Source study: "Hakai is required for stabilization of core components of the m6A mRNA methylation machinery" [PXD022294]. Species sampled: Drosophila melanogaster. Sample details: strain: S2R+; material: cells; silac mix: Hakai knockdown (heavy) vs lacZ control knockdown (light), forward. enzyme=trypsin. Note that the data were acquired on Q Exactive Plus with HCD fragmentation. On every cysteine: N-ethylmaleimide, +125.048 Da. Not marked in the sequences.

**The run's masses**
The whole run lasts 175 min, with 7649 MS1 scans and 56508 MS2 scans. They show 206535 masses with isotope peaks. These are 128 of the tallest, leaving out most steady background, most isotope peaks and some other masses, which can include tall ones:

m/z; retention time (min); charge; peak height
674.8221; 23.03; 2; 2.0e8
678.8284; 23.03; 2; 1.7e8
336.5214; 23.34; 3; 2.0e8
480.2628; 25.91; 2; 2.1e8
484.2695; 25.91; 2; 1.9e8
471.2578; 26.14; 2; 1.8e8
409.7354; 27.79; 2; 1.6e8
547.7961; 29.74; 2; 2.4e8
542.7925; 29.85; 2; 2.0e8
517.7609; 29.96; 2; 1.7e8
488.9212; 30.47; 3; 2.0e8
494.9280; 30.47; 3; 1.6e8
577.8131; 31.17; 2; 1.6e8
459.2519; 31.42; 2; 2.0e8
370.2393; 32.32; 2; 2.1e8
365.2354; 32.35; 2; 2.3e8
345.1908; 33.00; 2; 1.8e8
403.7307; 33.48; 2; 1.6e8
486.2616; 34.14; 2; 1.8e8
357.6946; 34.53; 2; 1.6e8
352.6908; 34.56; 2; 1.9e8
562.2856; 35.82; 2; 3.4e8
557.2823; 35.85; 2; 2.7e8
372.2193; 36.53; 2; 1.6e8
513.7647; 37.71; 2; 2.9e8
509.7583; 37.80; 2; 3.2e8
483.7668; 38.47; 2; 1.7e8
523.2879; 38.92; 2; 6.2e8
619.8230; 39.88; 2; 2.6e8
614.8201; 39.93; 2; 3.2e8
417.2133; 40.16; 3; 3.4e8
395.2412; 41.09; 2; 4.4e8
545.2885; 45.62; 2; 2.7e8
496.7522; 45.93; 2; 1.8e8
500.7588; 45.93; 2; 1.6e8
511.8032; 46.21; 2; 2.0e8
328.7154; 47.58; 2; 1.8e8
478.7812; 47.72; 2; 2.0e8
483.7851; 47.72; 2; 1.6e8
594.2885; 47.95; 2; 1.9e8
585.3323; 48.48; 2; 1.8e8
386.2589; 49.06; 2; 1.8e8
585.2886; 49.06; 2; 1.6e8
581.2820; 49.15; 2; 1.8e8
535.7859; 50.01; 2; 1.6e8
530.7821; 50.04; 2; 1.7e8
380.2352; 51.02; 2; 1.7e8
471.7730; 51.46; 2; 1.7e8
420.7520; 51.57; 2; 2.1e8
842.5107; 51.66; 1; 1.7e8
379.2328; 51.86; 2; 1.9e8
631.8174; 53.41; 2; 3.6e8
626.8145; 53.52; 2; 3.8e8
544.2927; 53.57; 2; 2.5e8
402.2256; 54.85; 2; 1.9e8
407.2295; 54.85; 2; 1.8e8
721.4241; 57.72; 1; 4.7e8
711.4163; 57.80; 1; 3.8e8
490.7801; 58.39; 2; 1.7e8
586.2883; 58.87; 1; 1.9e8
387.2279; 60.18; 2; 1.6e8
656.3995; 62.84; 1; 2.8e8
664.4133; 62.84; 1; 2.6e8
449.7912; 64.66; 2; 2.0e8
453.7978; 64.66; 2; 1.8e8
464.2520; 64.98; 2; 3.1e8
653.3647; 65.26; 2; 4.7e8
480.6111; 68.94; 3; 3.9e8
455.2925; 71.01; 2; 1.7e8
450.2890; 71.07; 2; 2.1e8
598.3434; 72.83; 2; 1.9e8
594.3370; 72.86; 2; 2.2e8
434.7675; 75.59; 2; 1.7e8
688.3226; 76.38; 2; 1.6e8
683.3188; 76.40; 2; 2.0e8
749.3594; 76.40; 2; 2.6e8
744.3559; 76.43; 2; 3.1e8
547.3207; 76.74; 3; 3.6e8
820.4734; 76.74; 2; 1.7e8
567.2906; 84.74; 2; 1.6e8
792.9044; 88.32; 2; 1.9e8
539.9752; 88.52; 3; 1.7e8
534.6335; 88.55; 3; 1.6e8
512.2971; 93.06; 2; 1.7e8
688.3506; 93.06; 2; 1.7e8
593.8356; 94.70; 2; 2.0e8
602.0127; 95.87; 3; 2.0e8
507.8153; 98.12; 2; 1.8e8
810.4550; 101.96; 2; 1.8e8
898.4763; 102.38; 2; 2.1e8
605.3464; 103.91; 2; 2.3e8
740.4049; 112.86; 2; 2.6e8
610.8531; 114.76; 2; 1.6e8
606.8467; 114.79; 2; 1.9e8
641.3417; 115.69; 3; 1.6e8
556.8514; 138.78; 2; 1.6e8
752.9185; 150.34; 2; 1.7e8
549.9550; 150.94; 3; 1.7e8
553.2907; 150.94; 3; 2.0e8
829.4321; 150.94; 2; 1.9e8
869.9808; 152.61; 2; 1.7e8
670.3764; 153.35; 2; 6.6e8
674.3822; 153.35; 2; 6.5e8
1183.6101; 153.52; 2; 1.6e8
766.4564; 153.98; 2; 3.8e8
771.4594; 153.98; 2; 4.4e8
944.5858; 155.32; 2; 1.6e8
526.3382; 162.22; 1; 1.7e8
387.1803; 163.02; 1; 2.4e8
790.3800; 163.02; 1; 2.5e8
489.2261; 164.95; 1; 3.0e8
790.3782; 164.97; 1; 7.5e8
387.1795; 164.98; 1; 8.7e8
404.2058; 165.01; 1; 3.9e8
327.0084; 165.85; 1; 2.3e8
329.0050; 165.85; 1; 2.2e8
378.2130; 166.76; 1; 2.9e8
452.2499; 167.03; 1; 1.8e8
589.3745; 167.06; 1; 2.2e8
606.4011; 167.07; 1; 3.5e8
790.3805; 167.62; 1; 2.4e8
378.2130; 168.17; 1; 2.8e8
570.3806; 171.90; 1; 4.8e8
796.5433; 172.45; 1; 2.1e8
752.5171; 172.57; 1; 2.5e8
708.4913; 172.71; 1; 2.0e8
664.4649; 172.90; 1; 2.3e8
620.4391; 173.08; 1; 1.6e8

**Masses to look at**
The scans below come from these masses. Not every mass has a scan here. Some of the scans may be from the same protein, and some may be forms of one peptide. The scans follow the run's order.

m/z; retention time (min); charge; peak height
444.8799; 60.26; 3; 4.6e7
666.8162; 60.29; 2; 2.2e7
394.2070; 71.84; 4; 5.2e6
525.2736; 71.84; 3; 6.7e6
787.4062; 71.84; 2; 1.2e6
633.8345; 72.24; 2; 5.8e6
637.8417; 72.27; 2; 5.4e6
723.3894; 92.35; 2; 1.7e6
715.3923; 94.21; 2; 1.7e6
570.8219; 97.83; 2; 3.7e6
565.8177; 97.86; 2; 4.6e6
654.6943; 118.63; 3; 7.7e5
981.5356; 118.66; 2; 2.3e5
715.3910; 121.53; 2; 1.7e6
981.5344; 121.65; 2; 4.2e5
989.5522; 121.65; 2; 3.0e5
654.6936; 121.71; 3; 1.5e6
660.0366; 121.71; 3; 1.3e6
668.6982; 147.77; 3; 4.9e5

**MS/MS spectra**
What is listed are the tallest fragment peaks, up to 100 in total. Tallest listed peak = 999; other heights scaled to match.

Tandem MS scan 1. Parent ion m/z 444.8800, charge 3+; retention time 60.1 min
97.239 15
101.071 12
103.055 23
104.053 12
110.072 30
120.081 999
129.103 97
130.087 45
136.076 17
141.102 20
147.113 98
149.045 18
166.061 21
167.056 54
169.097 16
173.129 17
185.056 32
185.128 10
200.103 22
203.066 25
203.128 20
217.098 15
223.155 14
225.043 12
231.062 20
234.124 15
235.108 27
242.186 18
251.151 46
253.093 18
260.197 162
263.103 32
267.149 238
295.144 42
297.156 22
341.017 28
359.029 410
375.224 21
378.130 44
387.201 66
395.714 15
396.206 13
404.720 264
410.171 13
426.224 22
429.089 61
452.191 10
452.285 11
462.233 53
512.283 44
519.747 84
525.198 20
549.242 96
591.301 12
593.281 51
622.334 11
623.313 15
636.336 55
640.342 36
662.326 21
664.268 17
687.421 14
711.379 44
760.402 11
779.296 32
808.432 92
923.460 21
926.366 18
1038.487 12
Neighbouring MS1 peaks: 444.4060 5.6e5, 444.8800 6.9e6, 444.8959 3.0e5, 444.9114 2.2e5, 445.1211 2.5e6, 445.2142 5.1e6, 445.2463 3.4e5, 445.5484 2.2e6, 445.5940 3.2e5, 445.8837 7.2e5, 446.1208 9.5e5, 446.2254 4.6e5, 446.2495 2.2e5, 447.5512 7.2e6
Match: FFDDPAQHDLK
Conf.: near certain, 99%
Source protein: GH11341p (Rpn5, Q9V3Z4)
Annotation:
Q immonium	101.071
H immonium	110.072
F immonium	120.081
y1-H2O	129.103
y1-NH3	130.087
int(PA-CO)	141.102
y1	147.113
int(PA)	169.097
int(AQ)	200.103
int(DD-CO)	203.066
int(DD)	231.062
int(FD-CO)	235.108
y2-H2O	242.186
int(HD)	253.093
y2	260.197
int(FD)	263.103
a2	267.149
b2	295.144
int(PAQ)	297.156
y3	375.224
int(FDD)	378.130
y7-H2O^2+	395.714
y7-NH3^2+	396.206
y7^2+	404.720
b3	410.171
int(AQHD)	452.191
y8^2+	462.233
y4	512.283
y9^2+	519.747
b4	525.198
int(PAQHD)	549.242
y10^2+	593.281
y5-H2O	622.334
y5-NH3	623.313
y5	640.342
int(PAQHDL)	662.326
y6	711.379
y7	808.432
y8	923.460
y9	1038.487

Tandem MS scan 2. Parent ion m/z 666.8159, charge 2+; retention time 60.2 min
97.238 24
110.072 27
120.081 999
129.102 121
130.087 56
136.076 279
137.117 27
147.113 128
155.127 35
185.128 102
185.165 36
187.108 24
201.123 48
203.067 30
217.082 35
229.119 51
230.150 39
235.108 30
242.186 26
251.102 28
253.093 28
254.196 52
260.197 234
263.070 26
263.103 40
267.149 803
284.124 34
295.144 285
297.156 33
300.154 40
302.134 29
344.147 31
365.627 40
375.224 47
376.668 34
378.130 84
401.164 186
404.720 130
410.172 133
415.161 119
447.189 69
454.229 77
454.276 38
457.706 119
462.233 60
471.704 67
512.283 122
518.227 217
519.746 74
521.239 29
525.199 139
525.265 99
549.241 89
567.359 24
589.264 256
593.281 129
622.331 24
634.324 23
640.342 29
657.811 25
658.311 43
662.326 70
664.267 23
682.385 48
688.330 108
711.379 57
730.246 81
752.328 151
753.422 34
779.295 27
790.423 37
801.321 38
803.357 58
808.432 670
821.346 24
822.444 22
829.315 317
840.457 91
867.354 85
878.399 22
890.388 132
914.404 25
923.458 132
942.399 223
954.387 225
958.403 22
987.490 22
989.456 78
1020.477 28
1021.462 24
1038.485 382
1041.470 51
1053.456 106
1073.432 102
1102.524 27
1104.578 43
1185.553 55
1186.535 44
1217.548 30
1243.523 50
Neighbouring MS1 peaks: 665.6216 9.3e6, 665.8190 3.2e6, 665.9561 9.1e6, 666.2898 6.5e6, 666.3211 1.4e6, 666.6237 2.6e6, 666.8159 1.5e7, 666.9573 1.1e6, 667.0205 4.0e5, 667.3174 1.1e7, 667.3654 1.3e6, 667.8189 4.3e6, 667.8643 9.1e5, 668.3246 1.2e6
The same neutral mass as scan 1, at another charge and at about the same time. The peaks in common include that scan's y6, y7, y7^2+, y8, y8^2+, y9, y9^2+ and y10^2+.
Match: FFDDPAQHDLK
Conf.: near certain, 99%
Source protein: GH11341p (Rpn5, Q9V3Z4)
Annotation:
H immonium	110.072
F immonium	120.081
y1-H2O	129.102
y1-NH3	130.087
y1	147.113
int(DL-CO)	201.123
int(DL)	229.119
int(FD-CO)	235.108
y2-H2O	242.186
int(HD)	253.093
y2	260.197
int(FD)	263.103
a2	267.149
int(DPA)	284.124
b2	295.144
int(PAQ)	297.156
y3	375.224
int(FDD)	378.130
y7^2+	404.720
b3	410.172
y8^2+	462.233
y4	512.283
y9^2+	519.746
b4	525.199
int(PAQHD)	549.241
y10^2+	593.281
y5-H2O	622.331
y5	640.342
parent-H2O^2+	657.811
int(PAQHDL)	662.326
y6	711.379
y7-H2O	790.423
y7	808.432
b7	821.346
y8	923.458
b8	958.403
y9-H2O	1020.477
y9-NH3	1021.462
y9	1038.485
b9	1073.432
y10	1185.553

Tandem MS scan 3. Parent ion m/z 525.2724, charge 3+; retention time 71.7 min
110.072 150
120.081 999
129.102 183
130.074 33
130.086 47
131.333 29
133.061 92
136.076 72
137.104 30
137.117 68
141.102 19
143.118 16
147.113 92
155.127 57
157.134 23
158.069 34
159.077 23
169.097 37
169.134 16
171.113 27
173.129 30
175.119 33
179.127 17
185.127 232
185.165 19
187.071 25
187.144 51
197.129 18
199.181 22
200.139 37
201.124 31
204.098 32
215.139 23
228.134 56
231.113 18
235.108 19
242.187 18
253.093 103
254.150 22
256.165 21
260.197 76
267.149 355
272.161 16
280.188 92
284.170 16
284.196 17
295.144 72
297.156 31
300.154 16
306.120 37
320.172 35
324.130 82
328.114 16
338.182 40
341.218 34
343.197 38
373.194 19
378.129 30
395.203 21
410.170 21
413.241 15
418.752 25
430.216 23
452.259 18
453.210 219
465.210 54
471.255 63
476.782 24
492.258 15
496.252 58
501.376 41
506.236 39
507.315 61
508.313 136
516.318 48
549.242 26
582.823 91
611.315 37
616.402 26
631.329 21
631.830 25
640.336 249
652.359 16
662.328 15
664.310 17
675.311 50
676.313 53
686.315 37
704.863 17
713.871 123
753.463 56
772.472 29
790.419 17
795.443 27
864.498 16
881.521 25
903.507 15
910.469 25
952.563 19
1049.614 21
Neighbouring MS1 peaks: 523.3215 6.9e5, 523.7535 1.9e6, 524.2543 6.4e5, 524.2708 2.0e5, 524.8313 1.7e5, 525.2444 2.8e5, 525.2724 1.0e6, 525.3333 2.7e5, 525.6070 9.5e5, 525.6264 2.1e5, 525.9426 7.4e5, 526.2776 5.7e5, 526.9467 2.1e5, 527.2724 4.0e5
Compared with scan 1, this peptide measures about 241.18 Da heavier. Recurring here: that scan's b2, b3, y1 and y2. Moved by the same mass: that scan's y3 to 616.402 (y5 here), y4 to 753.463 (y6 here), y5 to 881.521 (y7 here), y6 to 952.563 (y8 here), y7 to 1049.614 (y9 here).
Match: FFDDPAQHDLKLK
Conf.: near certain, 99%
Source protein: GH11341p (Rpn5, Q9V3Z4)
Annotation:
H immonium	110.072
F immonium	120.081
y1-H2O	129.102
y1-NH3	130.086
int(PA-CO)	141.102
y1	147.113
int(PA)	169.097
y2-H2O	242.187
int(HD)	253.093
y2	260.197
a2	267.149
b2	295.144
int(PAQ)	297.156
int(DDP)	328.114
int(FDD)	378.129
b3	410.170
y8^2+	476.782
y4	501.376
int(PAQHD)	549.242
y10^2+	582.823
y5	616.402
y11-H2O^2+	631.329
y11-H2O^2+ iso1	631.830
y11^2+	640.336
int(PAQHDL)	662.328
y12-H2O^2+	704.863
y12^2+	713.871
y6	753.463
y7-NH3	864.498
y7	881.521
y8	952.563
y9	1049.614

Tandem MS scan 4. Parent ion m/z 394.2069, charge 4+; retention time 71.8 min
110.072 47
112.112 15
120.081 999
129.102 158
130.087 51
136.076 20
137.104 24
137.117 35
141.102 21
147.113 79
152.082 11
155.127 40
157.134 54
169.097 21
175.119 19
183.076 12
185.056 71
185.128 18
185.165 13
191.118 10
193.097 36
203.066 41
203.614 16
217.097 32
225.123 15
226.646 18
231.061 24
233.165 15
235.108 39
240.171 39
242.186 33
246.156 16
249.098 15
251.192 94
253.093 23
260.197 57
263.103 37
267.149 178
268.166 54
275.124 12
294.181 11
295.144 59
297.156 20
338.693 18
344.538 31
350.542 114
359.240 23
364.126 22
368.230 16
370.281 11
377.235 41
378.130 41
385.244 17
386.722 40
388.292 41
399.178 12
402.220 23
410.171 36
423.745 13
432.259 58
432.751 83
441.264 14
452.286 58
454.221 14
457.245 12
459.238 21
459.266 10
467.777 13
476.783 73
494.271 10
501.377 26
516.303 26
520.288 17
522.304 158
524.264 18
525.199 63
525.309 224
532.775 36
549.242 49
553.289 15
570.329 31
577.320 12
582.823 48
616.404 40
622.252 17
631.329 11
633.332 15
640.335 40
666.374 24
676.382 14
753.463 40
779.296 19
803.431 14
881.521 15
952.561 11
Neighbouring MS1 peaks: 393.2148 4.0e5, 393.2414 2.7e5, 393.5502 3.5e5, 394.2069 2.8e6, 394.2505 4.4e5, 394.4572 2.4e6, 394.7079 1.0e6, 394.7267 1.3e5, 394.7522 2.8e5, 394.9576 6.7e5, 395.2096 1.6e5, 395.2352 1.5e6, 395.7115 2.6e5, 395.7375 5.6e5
Same neutral mass as scan 3, at another charge and at about the same time. Recurring here: that scan's y4, y5, y6, y7, y8, y8^2+, y10^2+ and y11^2+.
Match: FFDDPAQHDLKLK
Conf.: near certain, 99%
Source protein: GH11341p (Rpn5, Q9V3Z4)
Annotation:
H immonium	110.072
F immonium	120.081
y1-H2O	129.102
y1-NH3	130.087
int(PA-CO)	141.102
y1	147.113
int(PA)	169.097
int(DD-CO)	203.066
int(DD)	231.061
int(FD-CO)	235.108
y2-H2O	242.186
y4^2+	251.192
int(HD)	253.093
y2	260.197
int(FD)	263.103
a2	267.149
b2	295.144
int(PAQ)	297.156
y9^3+	350.542
y6-H2O^2+	368.230
y3-H2O	370.281
y6^2+	377.235
int(FDD)	378.130
y3	388.292
b3	410.171
y7-H2O^2+	432.259
y7-NH3^2+	432.751
y7^2+	441.264
y8-H2O^2+	467.777
y8^2+	476.783
int(HDLK)	494.271
y4	501.377
y9-H2O^2+	516.303
b4	525.199
y9^2+	525.309
int(PAQHD)	549.242
y10^2+	582.823
y5	616.404
b5	622.252
y11-H2O^2+	631.329
y11^2+	640.335
y6	753.463
y7	881.521
y8	952.561

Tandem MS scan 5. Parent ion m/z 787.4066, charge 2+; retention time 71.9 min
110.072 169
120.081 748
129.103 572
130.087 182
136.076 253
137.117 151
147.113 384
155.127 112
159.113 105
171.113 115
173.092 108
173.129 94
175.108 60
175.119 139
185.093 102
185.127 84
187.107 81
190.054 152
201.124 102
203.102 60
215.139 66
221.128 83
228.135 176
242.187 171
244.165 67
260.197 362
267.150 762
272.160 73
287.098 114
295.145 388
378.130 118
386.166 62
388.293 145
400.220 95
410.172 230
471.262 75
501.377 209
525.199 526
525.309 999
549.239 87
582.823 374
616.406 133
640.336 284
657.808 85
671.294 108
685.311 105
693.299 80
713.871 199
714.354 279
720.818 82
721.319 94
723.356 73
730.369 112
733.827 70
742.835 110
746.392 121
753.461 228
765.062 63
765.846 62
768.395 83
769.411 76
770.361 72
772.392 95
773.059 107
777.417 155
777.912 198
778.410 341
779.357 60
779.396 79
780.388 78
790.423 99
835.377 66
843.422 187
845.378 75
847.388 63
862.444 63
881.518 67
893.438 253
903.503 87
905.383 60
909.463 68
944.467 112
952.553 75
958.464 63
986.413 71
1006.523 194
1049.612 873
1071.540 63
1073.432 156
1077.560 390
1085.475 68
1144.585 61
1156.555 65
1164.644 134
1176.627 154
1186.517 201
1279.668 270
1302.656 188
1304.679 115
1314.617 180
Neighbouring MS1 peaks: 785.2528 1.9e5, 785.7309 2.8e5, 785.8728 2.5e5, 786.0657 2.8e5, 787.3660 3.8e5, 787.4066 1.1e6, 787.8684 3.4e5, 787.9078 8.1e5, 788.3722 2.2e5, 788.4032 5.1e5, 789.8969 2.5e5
The same neutral mass as scan 4, at another charge and at about the same time. The peaks in common include scan 4's y4, y5, y6, y7, y8, y9^2+, y10^2+ and y11^2+.
Match: FFDDPAQHDLKLK
Conf.: near certain, 99%
Source protein: GH11341p (Rpn5, Q9V3Z4)
Annotation:
H immonium	110.072
F immonium	120.081
y1-H2O	129.103
y1-NH3	130.087
y1	147.113
y2-H2O	242.187
y2	260.197
a2	267.150
b2	295.145
int(FDD)	378.130
y3	388.293
b3	410.172
y4	501.377
b4	525.199
y9^2+	525.309
int(PAQHD)	549.239
y10^2+	582.823
y5	616.406
y11^2+	640.336
b11^2+	657.808
y12^2+	713.871
b12^2+	714.354
y6	753.461
y7	881.518
y8	952.553
y9	1049.612
b9	1073.432
y10	1164.644
b10	1186.517
y11	1279.668
b11	1314.617

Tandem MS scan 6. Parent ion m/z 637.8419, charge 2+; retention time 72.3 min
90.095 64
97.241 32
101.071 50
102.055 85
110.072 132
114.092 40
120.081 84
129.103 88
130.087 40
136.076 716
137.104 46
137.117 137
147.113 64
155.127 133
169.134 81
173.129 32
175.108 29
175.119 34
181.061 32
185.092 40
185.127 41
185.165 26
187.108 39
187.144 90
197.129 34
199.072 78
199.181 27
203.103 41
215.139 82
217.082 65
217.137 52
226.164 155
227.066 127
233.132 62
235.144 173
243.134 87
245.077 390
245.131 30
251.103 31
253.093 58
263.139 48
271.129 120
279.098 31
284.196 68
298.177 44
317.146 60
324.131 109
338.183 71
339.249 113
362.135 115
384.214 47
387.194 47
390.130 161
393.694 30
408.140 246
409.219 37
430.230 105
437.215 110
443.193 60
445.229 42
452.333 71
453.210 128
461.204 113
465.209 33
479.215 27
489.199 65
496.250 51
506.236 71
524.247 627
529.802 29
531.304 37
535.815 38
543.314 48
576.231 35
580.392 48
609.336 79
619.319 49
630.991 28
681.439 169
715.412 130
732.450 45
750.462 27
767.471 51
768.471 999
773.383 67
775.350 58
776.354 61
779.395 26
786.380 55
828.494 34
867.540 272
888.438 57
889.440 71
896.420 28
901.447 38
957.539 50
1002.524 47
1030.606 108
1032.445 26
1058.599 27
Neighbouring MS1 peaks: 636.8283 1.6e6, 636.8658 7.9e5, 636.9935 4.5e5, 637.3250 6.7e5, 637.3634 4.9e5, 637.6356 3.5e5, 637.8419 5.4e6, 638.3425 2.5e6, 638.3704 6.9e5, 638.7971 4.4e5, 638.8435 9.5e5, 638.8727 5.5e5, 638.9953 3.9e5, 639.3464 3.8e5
Match: EDYVSTQIIAK[+8.0142]
Conf.: near certain, 99%
Source protein: GH11341p (Rpn5, Q9V3Z4)
Annotation:
Q immonium	101.071
a1	102.055
Y immonium	136.076
y1-H2O	137.117
y1	155.127
int(IA)	185.127
int(VS)	187.108
a2	217.082
y2	226.164
b2-H2O	227.066
int(YV-CO)	235.144
b2	245.077
int(DY-CO)	251.103
int(YV)	263.139
int(DY)	279.098
int(STQ)	317.146
y3	339.249
b3-H2O	390.130
b3	408.140
int(STQI)	430.230
y4	452.333
b4-H2O	489.199
b5-H2O	576.231
y5	580.392
y6	681.439
y7-H2O	750.462
y7	768.471
y8	867.540
y9	1030.606

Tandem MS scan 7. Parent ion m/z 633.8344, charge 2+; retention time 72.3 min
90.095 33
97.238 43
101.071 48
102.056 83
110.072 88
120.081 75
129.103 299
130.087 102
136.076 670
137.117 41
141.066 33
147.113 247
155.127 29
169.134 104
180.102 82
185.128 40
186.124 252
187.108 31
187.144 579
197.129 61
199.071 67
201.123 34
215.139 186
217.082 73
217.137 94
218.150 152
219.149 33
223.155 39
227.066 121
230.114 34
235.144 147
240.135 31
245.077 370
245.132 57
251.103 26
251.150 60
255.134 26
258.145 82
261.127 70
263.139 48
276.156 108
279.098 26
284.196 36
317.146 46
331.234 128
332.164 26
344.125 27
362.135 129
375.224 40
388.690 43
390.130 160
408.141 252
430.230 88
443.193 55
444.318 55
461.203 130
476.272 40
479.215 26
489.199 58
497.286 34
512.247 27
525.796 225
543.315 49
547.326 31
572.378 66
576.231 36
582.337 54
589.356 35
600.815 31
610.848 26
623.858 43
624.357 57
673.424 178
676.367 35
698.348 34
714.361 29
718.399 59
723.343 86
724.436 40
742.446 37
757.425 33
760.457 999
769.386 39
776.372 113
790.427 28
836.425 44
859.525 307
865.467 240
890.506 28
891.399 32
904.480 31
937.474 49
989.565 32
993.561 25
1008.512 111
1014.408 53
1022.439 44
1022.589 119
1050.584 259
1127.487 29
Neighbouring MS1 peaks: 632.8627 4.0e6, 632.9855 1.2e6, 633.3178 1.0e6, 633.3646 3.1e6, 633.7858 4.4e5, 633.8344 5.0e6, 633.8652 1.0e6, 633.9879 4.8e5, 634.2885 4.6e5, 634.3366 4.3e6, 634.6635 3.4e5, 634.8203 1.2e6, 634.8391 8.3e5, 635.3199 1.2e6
Relative to scan 6, the neutral mass is about 8.02 Da lighter. Shared peaks include that scan's b2 and b3. Moved by the same mass: scan 6's y1 to 147.113, y2 to 218.150, y3 to 331.234, y4 to 444.318, y5 to 572.378.
Match: EDYVSTQIIAK
Conf.: near certain, 99%
Source protein: GH11341p (Rpn5, Q9V3Z4)
Annotation:
Q immonium	101.071
a1	102.056
y1-H2O	129.103
y1-NH3	130.087
Y immonium	136.076
y1	147.113
int(IA)	185.128
int(VS)	187.108
y2-NH3	201.123
a2	217.082
y2	218.150
b2-H2O	227.066
int(TQ)	230.114
int(YV-CO)	235.144
b2	245.077
int(DY-CO)	251.103
int(YV)	263.139
int(DY)	279.098
int(STQ)	317.146
y3	331.234
b3-H2O	390.130
b3	408.141
int(STQI)	430.230
y4	444.318
b4-H2O	489.199
y5	572.378
b5-H2O	576.231
y6	673.424
y7-H2O	742.446
y7	760.457
y8	859.525
y9	1022.589
Looks chimeric with: TLGKFELTVEK, 2+, precursor 632.86. Ions: b2 215.139, y2 276.156, y3 375.224, y4 476.272, b5 547.326, y5 589.356, b6 676.367, y6 718.399, y7 865.467, b9 989.565, y8 993.561, y9 1050.584

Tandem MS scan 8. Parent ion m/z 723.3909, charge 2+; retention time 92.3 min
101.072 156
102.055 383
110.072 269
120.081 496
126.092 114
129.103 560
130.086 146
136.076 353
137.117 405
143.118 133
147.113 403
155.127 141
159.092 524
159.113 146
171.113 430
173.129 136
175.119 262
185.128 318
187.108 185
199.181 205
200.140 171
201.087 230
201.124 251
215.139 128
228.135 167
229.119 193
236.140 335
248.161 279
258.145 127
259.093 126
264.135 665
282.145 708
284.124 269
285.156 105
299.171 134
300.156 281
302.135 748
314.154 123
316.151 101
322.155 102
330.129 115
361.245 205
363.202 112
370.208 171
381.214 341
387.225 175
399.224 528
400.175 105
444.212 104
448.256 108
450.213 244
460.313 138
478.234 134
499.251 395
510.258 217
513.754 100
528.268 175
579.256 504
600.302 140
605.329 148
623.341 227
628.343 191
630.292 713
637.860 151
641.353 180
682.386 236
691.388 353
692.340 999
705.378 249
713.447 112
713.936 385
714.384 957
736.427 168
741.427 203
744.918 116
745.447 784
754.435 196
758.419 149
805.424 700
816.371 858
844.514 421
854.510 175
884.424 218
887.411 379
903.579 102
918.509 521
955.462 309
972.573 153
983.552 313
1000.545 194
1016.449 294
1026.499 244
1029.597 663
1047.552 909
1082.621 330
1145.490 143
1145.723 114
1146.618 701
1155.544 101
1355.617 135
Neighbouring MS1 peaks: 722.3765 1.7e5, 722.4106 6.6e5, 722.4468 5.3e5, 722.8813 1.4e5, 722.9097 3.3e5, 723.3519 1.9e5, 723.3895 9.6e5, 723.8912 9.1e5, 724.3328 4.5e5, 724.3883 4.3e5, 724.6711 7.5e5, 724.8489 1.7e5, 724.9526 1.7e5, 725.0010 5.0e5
Match: [+42.0106]-EKVELILEQM[+15.9949]R
Conf.: very likely, 90%
Source protein: GH11341p (Rpn5, Q9V3Z4)
Annotation:
Q immonium	101.072
E immonium	102.055
y1	175.119
b2-H2O	282.145
b2	300.156
y2	322.155
b3-H2O	381.214
b3	399.224
y3	450.213
b4-H2O	510.258
b4	528.268
y4	579.256
b5-H2O	623.341
y5-CH4SO	628.343
y10^2+	637.860
b5	641.353
parent-CH4SO^2+	691.388
y5	692.340
parent-H2O^2+	714.384
b6-H2O	736.427
y6-CH4SO	741.427
b6	754.435
y6	805.424
y7-CH4SO	854.510
y7	918.509
y8-CH4SO	983.552
y8	1047.552
y9-CH4SO	1082.621
y9	1146.618

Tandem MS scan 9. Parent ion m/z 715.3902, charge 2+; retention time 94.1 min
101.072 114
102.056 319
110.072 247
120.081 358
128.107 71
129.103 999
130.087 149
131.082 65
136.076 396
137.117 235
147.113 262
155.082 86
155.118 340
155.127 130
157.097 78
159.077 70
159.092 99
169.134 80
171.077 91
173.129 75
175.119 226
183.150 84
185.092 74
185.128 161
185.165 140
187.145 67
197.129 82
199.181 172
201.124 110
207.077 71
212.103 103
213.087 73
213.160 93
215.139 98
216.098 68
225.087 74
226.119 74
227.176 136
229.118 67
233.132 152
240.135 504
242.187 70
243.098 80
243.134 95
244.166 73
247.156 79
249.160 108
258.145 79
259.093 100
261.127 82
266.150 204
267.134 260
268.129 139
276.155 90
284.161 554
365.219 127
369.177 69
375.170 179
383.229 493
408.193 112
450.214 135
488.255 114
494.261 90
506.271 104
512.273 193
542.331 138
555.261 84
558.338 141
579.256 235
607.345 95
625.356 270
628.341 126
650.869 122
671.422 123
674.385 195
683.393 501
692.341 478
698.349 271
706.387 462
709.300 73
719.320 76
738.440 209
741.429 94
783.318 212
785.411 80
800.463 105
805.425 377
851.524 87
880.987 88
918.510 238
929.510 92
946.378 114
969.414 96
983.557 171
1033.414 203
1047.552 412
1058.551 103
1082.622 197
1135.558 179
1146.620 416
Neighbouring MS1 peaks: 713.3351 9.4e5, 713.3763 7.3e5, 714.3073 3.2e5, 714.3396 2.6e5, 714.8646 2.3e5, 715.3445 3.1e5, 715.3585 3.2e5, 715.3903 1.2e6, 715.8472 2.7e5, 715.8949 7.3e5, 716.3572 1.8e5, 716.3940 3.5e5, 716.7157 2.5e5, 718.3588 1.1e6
Against scan 8, the neutral mass is about 16.00 Da lighter. Recurring here: that scan's y1, y3, y4, y5, y6, y7, y8 and y9. Moved by the same mass: that scan's b2 to 284.161, b3 to 383.229, b4 to 512.273, b5 to 625.356, b6 to 738.440.
Match: [+26.0157]-EKVELILEQM[+15.9949]R
Conf.: very likely, 85%
Source protein: GH11341p (Rpn5, Q9V3Z4)
Annotation:
Q immonium	101.072
E immonium	102.056
y1	175.119
b2-H2O	266.150
b2-NH3	267.134
b2	284.161
b3-H2O	365.219
b3	383.229
y3	450.214
b4-H2O	494.261
b4	512.273
y4	579.256
b5-H2O	607.345
b5	625.356
y5-CH4SO	628.341
parent-CH4SO^2+	683.393
y5	692.341
parent-H2O^2+	706.387
b6	738.440
y6-CH4SO	741.429
y6	805.425
b7	851.524
y7	918.510
y8-CH4SO	983.557
y8	1047.552
y9-CH4SO	1082.622
y9	1146.620

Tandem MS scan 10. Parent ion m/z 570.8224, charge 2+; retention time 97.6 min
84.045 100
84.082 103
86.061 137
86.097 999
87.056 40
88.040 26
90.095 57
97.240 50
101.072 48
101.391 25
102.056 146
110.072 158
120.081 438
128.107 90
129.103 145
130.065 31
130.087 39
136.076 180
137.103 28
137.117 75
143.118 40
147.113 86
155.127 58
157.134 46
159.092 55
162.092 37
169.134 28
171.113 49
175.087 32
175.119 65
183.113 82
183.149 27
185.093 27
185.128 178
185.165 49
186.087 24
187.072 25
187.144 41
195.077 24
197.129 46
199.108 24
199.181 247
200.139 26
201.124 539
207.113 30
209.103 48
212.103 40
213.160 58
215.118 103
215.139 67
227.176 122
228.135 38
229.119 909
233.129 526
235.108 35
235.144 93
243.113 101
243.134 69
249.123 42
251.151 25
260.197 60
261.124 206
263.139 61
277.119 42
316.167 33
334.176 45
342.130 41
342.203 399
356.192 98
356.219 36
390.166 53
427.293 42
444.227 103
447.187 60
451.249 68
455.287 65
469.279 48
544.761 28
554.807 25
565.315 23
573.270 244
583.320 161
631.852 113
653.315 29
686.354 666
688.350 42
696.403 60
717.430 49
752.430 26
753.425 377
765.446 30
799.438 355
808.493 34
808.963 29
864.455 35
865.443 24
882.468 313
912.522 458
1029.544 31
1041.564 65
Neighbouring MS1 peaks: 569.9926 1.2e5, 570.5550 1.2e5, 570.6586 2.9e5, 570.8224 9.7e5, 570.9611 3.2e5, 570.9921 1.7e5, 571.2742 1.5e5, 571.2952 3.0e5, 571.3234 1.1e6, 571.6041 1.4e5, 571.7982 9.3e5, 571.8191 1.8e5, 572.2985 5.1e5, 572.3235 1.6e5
Match: VELILEQMR[+10.0083]
Conf.: near certain, 99%
Source protein: GH11341p (Rpn5, Q9V3Z4)
Annotation:
E-H2O immonium	84.045
L/I immonium	86.097
Q immonium	101.072
E immonium	102.056
y1	185.128
int(LI-CO)	199.181
a2	201.124
int(EL-CO)	215.139
int(LI)	227.176
b2	229.119
int(EL)	243.134
y2	316.167
b3	342.203
int(ELI)	356.219
a4	427.293
y3	444.227
b4	455.287
y4	573.270
y5	686.354
y6	799.438
y7	912.522
y8	1041.564

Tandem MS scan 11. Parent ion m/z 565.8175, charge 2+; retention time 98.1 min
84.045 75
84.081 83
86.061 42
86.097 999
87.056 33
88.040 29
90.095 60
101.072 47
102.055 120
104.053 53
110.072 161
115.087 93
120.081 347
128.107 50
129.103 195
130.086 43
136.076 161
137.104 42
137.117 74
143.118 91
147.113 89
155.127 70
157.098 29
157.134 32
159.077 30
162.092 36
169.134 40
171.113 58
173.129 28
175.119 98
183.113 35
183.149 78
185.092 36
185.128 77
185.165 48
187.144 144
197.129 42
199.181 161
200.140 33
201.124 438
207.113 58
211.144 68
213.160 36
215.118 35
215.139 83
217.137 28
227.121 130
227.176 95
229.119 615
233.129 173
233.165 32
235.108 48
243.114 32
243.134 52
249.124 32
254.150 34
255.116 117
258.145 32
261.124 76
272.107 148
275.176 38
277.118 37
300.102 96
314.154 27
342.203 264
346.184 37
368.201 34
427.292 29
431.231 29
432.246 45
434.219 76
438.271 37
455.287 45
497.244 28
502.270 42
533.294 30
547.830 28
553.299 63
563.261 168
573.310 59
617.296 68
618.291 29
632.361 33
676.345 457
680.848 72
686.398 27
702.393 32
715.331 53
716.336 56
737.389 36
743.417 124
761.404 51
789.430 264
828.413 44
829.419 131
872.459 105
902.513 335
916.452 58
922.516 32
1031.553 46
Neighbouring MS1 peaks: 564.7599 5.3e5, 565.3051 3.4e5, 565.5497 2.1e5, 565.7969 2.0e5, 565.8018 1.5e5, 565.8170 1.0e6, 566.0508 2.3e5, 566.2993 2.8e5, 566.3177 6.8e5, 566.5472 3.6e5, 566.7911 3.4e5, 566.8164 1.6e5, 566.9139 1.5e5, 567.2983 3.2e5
Compared with scan 10, the neutral mass is about 10.01 Da lighter. The peaks in common include scan 10's b2, b3 and b4. Moved by the same mass: scan 10's y1 to 175.119, y3 to 434.219, y4 to 563.261, y5 to 676.345, y6 to 789.430.
Match: VELILEQMR
Conf.: near certain, 99%
Source protein: GH11341p (Rpn5, Q9V3Z4)
Annotation:
E-H2O immonium	84.045
L/I immonium	86.097
Q immonium	101.072
E immonium	102.055
M immonium	104.053
y1	175.119
int(LI-CO)	199.181
a2	201.124
int(EL-CO)	215.139
int(LI)	227.176
b2	229.119
int(EL)	243.134
b3	342.203
a4	427.292
y3	434.219
b4	455.287
y4	563.261
y5	676.345
y6	789.430
y7	902.513
y8	1031.553

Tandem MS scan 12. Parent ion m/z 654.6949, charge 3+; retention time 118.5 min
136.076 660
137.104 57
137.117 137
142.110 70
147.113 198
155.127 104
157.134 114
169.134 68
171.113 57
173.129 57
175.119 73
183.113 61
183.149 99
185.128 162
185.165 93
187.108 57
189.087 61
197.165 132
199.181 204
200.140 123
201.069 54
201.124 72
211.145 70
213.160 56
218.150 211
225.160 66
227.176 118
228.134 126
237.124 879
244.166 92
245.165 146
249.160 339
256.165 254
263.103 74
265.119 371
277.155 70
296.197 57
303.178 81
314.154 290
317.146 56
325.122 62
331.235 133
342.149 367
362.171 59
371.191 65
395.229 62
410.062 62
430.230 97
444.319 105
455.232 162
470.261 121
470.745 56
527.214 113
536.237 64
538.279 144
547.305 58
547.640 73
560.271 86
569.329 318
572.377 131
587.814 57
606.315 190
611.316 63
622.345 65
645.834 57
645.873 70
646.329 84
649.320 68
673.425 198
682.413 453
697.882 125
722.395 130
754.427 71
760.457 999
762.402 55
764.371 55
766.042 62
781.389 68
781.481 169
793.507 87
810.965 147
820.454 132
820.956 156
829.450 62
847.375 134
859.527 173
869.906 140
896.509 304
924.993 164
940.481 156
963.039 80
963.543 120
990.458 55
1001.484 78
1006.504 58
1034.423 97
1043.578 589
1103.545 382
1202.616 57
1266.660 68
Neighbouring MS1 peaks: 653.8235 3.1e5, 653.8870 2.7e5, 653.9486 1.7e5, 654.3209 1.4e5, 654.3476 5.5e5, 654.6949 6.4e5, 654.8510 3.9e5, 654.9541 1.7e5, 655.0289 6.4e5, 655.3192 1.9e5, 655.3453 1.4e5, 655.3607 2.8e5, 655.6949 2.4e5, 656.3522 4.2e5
Relative to scan 7, the neutral mass is about 695.41 Da heavier. The peaks in common include scan 7's y1, y2, y3, y4, y5, y6, y7 and y8. Moved by the same mass: that scan's b2 to 940.481 (b7 here), b3 to 1103.545 (b8 here).
Match: LCLLKEDYVSTQIIAK
Conf.: near certain, 99%
Source protein: GH11341p (Rpn5, Q9V3Z4)
Annotation:
Y immonium	136.076
y1	147.113
y2-H2O	200.140
y2-NH3	201.124
y2	218.150
a2	314.154
int(STQ)	317.146
y3	331.235
b2	342.149
int(STQI)	430.230
y4	444.319
b3	455.232
b7^2+	470.745
int(KEDY)	536.237
y5	572.377
y6	673.425
y12^2+	697.882
y13^2+	754.427
y7	760.457
y14^2+	810.965
y8	859.527
y15^2+	924.993
b7	940.481
b8	1103.545
b9	1202.616
y11	1266.660

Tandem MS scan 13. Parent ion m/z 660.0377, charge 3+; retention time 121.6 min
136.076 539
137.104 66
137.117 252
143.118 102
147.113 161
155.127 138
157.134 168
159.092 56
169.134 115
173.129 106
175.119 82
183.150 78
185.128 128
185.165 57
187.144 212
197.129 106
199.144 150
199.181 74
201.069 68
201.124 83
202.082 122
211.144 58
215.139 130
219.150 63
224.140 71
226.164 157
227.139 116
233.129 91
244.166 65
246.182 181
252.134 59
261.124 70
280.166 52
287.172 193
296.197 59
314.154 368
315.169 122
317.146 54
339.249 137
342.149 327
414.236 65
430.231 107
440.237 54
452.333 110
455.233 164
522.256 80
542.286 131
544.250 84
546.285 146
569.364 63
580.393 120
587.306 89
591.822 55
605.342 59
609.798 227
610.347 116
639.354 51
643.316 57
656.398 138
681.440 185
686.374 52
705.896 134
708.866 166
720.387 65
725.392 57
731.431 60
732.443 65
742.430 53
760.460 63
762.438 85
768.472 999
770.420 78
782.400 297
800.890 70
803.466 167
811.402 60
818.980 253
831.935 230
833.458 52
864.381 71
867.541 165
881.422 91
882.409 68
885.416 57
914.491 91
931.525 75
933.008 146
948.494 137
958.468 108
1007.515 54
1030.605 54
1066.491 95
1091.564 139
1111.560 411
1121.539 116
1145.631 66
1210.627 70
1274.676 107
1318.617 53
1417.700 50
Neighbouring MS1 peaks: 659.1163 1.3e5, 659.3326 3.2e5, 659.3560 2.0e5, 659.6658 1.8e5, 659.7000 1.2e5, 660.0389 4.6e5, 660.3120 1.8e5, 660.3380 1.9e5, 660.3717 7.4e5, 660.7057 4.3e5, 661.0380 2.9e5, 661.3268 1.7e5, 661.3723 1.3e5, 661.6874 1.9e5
Compared with scan 12, this peptide measures about 16.03 Da heavier. Recurring here: scan 12's b2 and b3. Shifted by that mass, divided by the ion's charge: scan 12's y12^2+ to 705.896, y13^2+ to 762.438, y14^2+ to 818.980, y15^2+ to 933.008.
Match: LCLLK[+8.0142]EDYVSTQIIAK[+8.0142]
Conf.: near certain, 99%
Source protein: GH11341p (Rpn5, Q9V3Z4)
Annotation:
Y immonium	136.076
y1-H2O	137.117
y1	155.127
y2	226.164
a2	314.154
int(STQ)	317.146
y3	339.249
b2	342.149
int(STQI)	430.231
y4	452.333
b3	455.233
int(K[+8.0142]EDY)	544.250
y5	580.393
y6	681.440
y12^2+	705.896
y13^2+	762.438
y7	768.472
y14^2+	818.980
y8	867.541
y15^2+	933.008
b7	948.494
y9	1030.605
b8	1111.560
y10	1145.631
b9	1210.627
y11	1274.676

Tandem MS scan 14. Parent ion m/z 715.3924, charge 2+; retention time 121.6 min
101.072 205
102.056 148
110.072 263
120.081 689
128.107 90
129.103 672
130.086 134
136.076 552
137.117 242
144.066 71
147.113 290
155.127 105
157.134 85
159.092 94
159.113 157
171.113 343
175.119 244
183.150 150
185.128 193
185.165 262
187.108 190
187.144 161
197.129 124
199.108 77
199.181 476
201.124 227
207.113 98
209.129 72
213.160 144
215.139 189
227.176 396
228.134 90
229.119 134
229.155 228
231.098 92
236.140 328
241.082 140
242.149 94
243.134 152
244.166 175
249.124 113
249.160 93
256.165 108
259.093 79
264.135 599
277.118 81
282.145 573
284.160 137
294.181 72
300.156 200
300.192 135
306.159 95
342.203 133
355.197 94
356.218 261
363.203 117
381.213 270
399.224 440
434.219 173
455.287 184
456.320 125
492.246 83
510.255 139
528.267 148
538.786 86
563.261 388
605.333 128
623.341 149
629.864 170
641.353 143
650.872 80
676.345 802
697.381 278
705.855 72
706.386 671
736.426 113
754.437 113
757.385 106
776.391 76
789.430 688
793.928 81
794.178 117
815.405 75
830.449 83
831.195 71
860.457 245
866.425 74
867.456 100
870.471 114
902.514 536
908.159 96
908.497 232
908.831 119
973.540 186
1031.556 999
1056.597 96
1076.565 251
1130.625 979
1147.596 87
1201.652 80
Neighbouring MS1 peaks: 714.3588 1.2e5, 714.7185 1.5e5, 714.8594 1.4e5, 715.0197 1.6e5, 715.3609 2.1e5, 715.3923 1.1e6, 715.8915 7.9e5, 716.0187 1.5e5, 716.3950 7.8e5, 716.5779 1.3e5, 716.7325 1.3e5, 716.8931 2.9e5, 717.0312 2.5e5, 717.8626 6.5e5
Against scan 8, this peptide measures about 16.00 Da lighter. The peaks in common include that scan's b2, b3, b4, b5, b6 and y1. Shifted by that mass: that scan's y2 to 306.159, y3 to 434.219, y4 to 563.261, y5 to 676.345, y6 to 789.430.
Match: [+42.0106]-EKVELILEQMR
Conf.: very likely, 90%
Source protein: GH11341p (Rpn5, Q9V3Z4)
Annotation:
Q immonium	101.072
E immonium	102.056
a1	144.066
y1	175.119
b2-H2O	282.145
b2	300.156
y2	306.159
int(VEL)	342.203
int(ELI)	356.218
b3-H2O	381.213
b3	399.224
y3	434.219
int(VELI)	455.287
b4-H2O	510.255
b4	528.267
y4	563.261
b5-H2O	623.341
y10^2+	629.864
b5	641.353
y5	676.345
parent-H2O^2+	706.386
b6-H2O	736.426
b6	754.437
y6	789.430
y7	902.514
y8	1031.556
y9	1130.625

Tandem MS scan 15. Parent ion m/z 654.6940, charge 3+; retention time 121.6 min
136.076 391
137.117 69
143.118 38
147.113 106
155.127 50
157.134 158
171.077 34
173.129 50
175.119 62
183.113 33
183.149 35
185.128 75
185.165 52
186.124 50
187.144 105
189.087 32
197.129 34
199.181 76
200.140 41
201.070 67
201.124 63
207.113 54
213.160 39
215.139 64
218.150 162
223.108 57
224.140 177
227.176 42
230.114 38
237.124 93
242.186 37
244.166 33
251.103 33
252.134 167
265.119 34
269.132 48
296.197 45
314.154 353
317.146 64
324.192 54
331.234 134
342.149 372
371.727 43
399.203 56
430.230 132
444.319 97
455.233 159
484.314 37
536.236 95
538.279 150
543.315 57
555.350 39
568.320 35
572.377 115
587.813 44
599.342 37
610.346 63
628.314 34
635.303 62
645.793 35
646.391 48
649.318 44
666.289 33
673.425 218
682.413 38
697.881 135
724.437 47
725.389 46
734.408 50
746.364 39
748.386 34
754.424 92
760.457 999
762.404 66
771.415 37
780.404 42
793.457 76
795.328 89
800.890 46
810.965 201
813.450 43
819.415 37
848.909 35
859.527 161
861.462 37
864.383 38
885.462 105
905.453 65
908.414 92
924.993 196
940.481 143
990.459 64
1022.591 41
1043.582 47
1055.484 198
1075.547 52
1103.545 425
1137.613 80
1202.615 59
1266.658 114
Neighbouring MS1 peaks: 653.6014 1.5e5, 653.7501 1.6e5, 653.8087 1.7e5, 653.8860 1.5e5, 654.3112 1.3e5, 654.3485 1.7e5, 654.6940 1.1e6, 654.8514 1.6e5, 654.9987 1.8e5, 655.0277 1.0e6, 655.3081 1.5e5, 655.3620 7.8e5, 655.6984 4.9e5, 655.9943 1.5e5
The same precursor as scan 12, but 3 min later. Recurring here: that scan's y6, y7, y8, y11, y12^2+, y13^2+, y14^2+ and y15^2+.
Match: LCLLKEDYVSTQIIAK
Conf.: near certain, 99%
Source protein: GH11341p (Rpn5, Q9V3Z4)
Annotation:
Y immonium	136.076
y1	147.113
int(IA-CO)	157.134
int(ST-H2O)	171.077
int(IA)	185.128
int(ST)	189.087
int(LL-CO)	199.181
y2-H2O	200.140
y2-NH3	201.124
y2	218.150
int(LL)	227.176
int(TQ)	230.114
int(LK)	242.186
a2	314.154
int(STQ)	317.146
y3	331.234
b2	342.149
y7-H2O^2+	371.727
int(STQI)	430.230
y4	444.319
b3	455.233
int(LLKE)	484.314
int(KEDY)	536.236
y5-NH3	555.350
b4	568.320
y5	572.377
y6	673.425
y12^2+	697.881
y13^2+	754.424
y7	760.457
y14^2+	810.965
y8	859.527
y15^2+	924.993
b7	940.481
y9	1022.591
a8	1075.547
b8	1103.545
y10	1137.613
b9	1202.615
y11	1266.658

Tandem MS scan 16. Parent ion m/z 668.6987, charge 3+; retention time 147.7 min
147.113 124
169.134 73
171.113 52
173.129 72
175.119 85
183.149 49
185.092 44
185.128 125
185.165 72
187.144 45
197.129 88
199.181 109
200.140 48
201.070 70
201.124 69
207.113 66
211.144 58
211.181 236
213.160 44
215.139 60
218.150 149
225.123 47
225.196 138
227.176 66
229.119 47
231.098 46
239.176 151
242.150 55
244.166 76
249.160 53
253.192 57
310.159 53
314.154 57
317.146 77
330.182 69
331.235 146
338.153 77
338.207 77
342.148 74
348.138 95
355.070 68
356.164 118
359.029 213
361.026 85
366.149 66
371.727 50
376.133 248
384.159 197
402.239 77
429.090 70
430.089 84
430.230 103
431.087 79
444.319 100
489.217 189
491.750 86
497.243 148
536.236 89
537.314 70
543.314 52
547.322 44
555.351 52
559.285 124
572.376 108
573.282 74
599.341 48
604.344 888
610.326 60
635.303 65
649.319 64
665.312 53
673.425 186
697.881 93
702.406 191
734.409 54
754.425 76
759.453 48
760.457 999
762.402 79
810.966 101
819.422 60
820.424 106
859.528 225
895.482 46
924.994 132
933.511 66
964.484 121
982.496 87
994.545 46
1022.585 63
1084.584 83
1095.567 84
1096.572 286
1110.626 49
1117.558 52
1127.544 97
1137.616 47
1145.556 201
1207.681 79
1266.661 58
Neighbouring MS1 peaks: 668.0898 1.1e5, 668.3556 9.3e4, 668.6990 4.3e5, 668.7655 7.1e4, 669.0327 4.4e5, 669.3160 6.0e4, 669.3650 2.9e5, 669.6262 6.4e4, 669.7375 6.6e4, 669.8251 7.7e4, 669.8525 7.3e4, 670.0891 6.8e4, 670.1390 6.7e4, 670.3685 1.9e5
Compared with scan 12, this peptide measures about 42.01 Da heavier. The peaks in common include that scan's y6, y7, y8, y11, y12^2+, y13^2+, y14^2+ and y15^2+. Shifted by that mass, divided by the ion's charge: scan 12's b2 to 384.159, b3 to 497.243, b7 to 982.496, b7^2+ to 491.750, b8 to 1145.556.
Match: [+42.0106]-LCLLKEDYVSTQIIAK
Conf.: very likely, 85%
Source protein: GH11341p (Rpn5, Q9V3Z4)
Annotation:
y1	147.113
y2-H2O	200.140
y2-NH3	201.124
y2	218.150
int(STQ)	317.146
y3	331.235
a2	356.164
b2-H2O	366.149
y7-H2O^2+	371.727
b2	384.159
int(STQI)	430.230
y4	444.319
b7^2+	491.750
b3	497.243
int(KEDY)	536.236
y5-NH3	555.351
y5	572.376
b8^2+	573.282
b4	610.326
y6	673.425
y12^2+	697.881
y13^2+	754.425
y7	760.457
y14^2+	810.966
y8	859.528
y15^2+	924.994
b7-H2O	964.484
b7	982.496
y9	1022.585
a8	1117.558
b8-H2O	1127.544
y10	1137.616
b8	1145.556
y11	1266.661

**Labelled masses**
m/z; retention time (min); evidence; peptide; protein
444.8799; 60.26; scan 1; FFDDPAQHDLK; Rpn5
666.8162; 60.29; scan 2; FFDDPAQHDLK; Rpn5
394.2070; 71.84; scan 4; FFDDPAQHDLKLK; Rpn5
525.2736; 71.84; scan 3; FFDDPAQHDLKLK; Rpn5
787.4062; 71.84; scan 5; FFDDPAQHDLKLK; Rpn5
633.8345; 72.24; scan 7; EDYVSTQIIAK; Rpn5
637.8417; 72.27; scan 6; EDYVSTQIIAK[+8.0142]; Rpn5
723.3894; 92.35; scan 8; [+42.0106]-EKVELILEQM[+15.9949]R; Rpn5
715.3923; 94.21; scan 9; [+26.0157]-EKVELILEQM[+15.9949]R; Rpn5
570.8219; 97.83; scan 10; VELILEQMR[+10.0083]; Rpn5
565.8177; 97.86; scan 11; VELILEQMR; Rpn5
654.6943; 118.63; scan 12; LCLLKEDYVSTQIIAK; Rpn5
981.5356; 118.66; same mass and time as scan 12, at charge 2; LCLLKEDYVSTQIIAK; Rpn5
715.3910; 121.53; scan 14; [+42.0106]-EKVELILEQMR; Rpn5
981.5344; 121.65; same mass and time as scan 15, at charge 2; LCLLKEDYVSTQIIAK; Rpn5
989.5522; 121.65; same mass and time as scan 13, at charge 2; LCLLK[+8.0142]EDYVSTQIIAK[+8.0142]; Rpn5
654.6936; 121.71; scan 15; LCLLKEDYVSTQIIAK; Rpn5
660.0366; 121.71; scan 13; LCLLK[+8.0142]EDYVSTQIIAK[+8.0142]; Rpn5
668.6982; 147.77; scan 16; [+42.0106]-LCLLKEDYVSTQIIAK; Rpn5

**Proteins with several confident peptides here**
- Scans 1, 2, 3, 4, 5, 6, 7, 8, 9, 10, 11, 12, 13, 14, 15 and 16: 6 peptides of GH11341p (Rpn5, Q9V3Z4). These scans cover residues 181-207 and 213-225 of its 502 residues.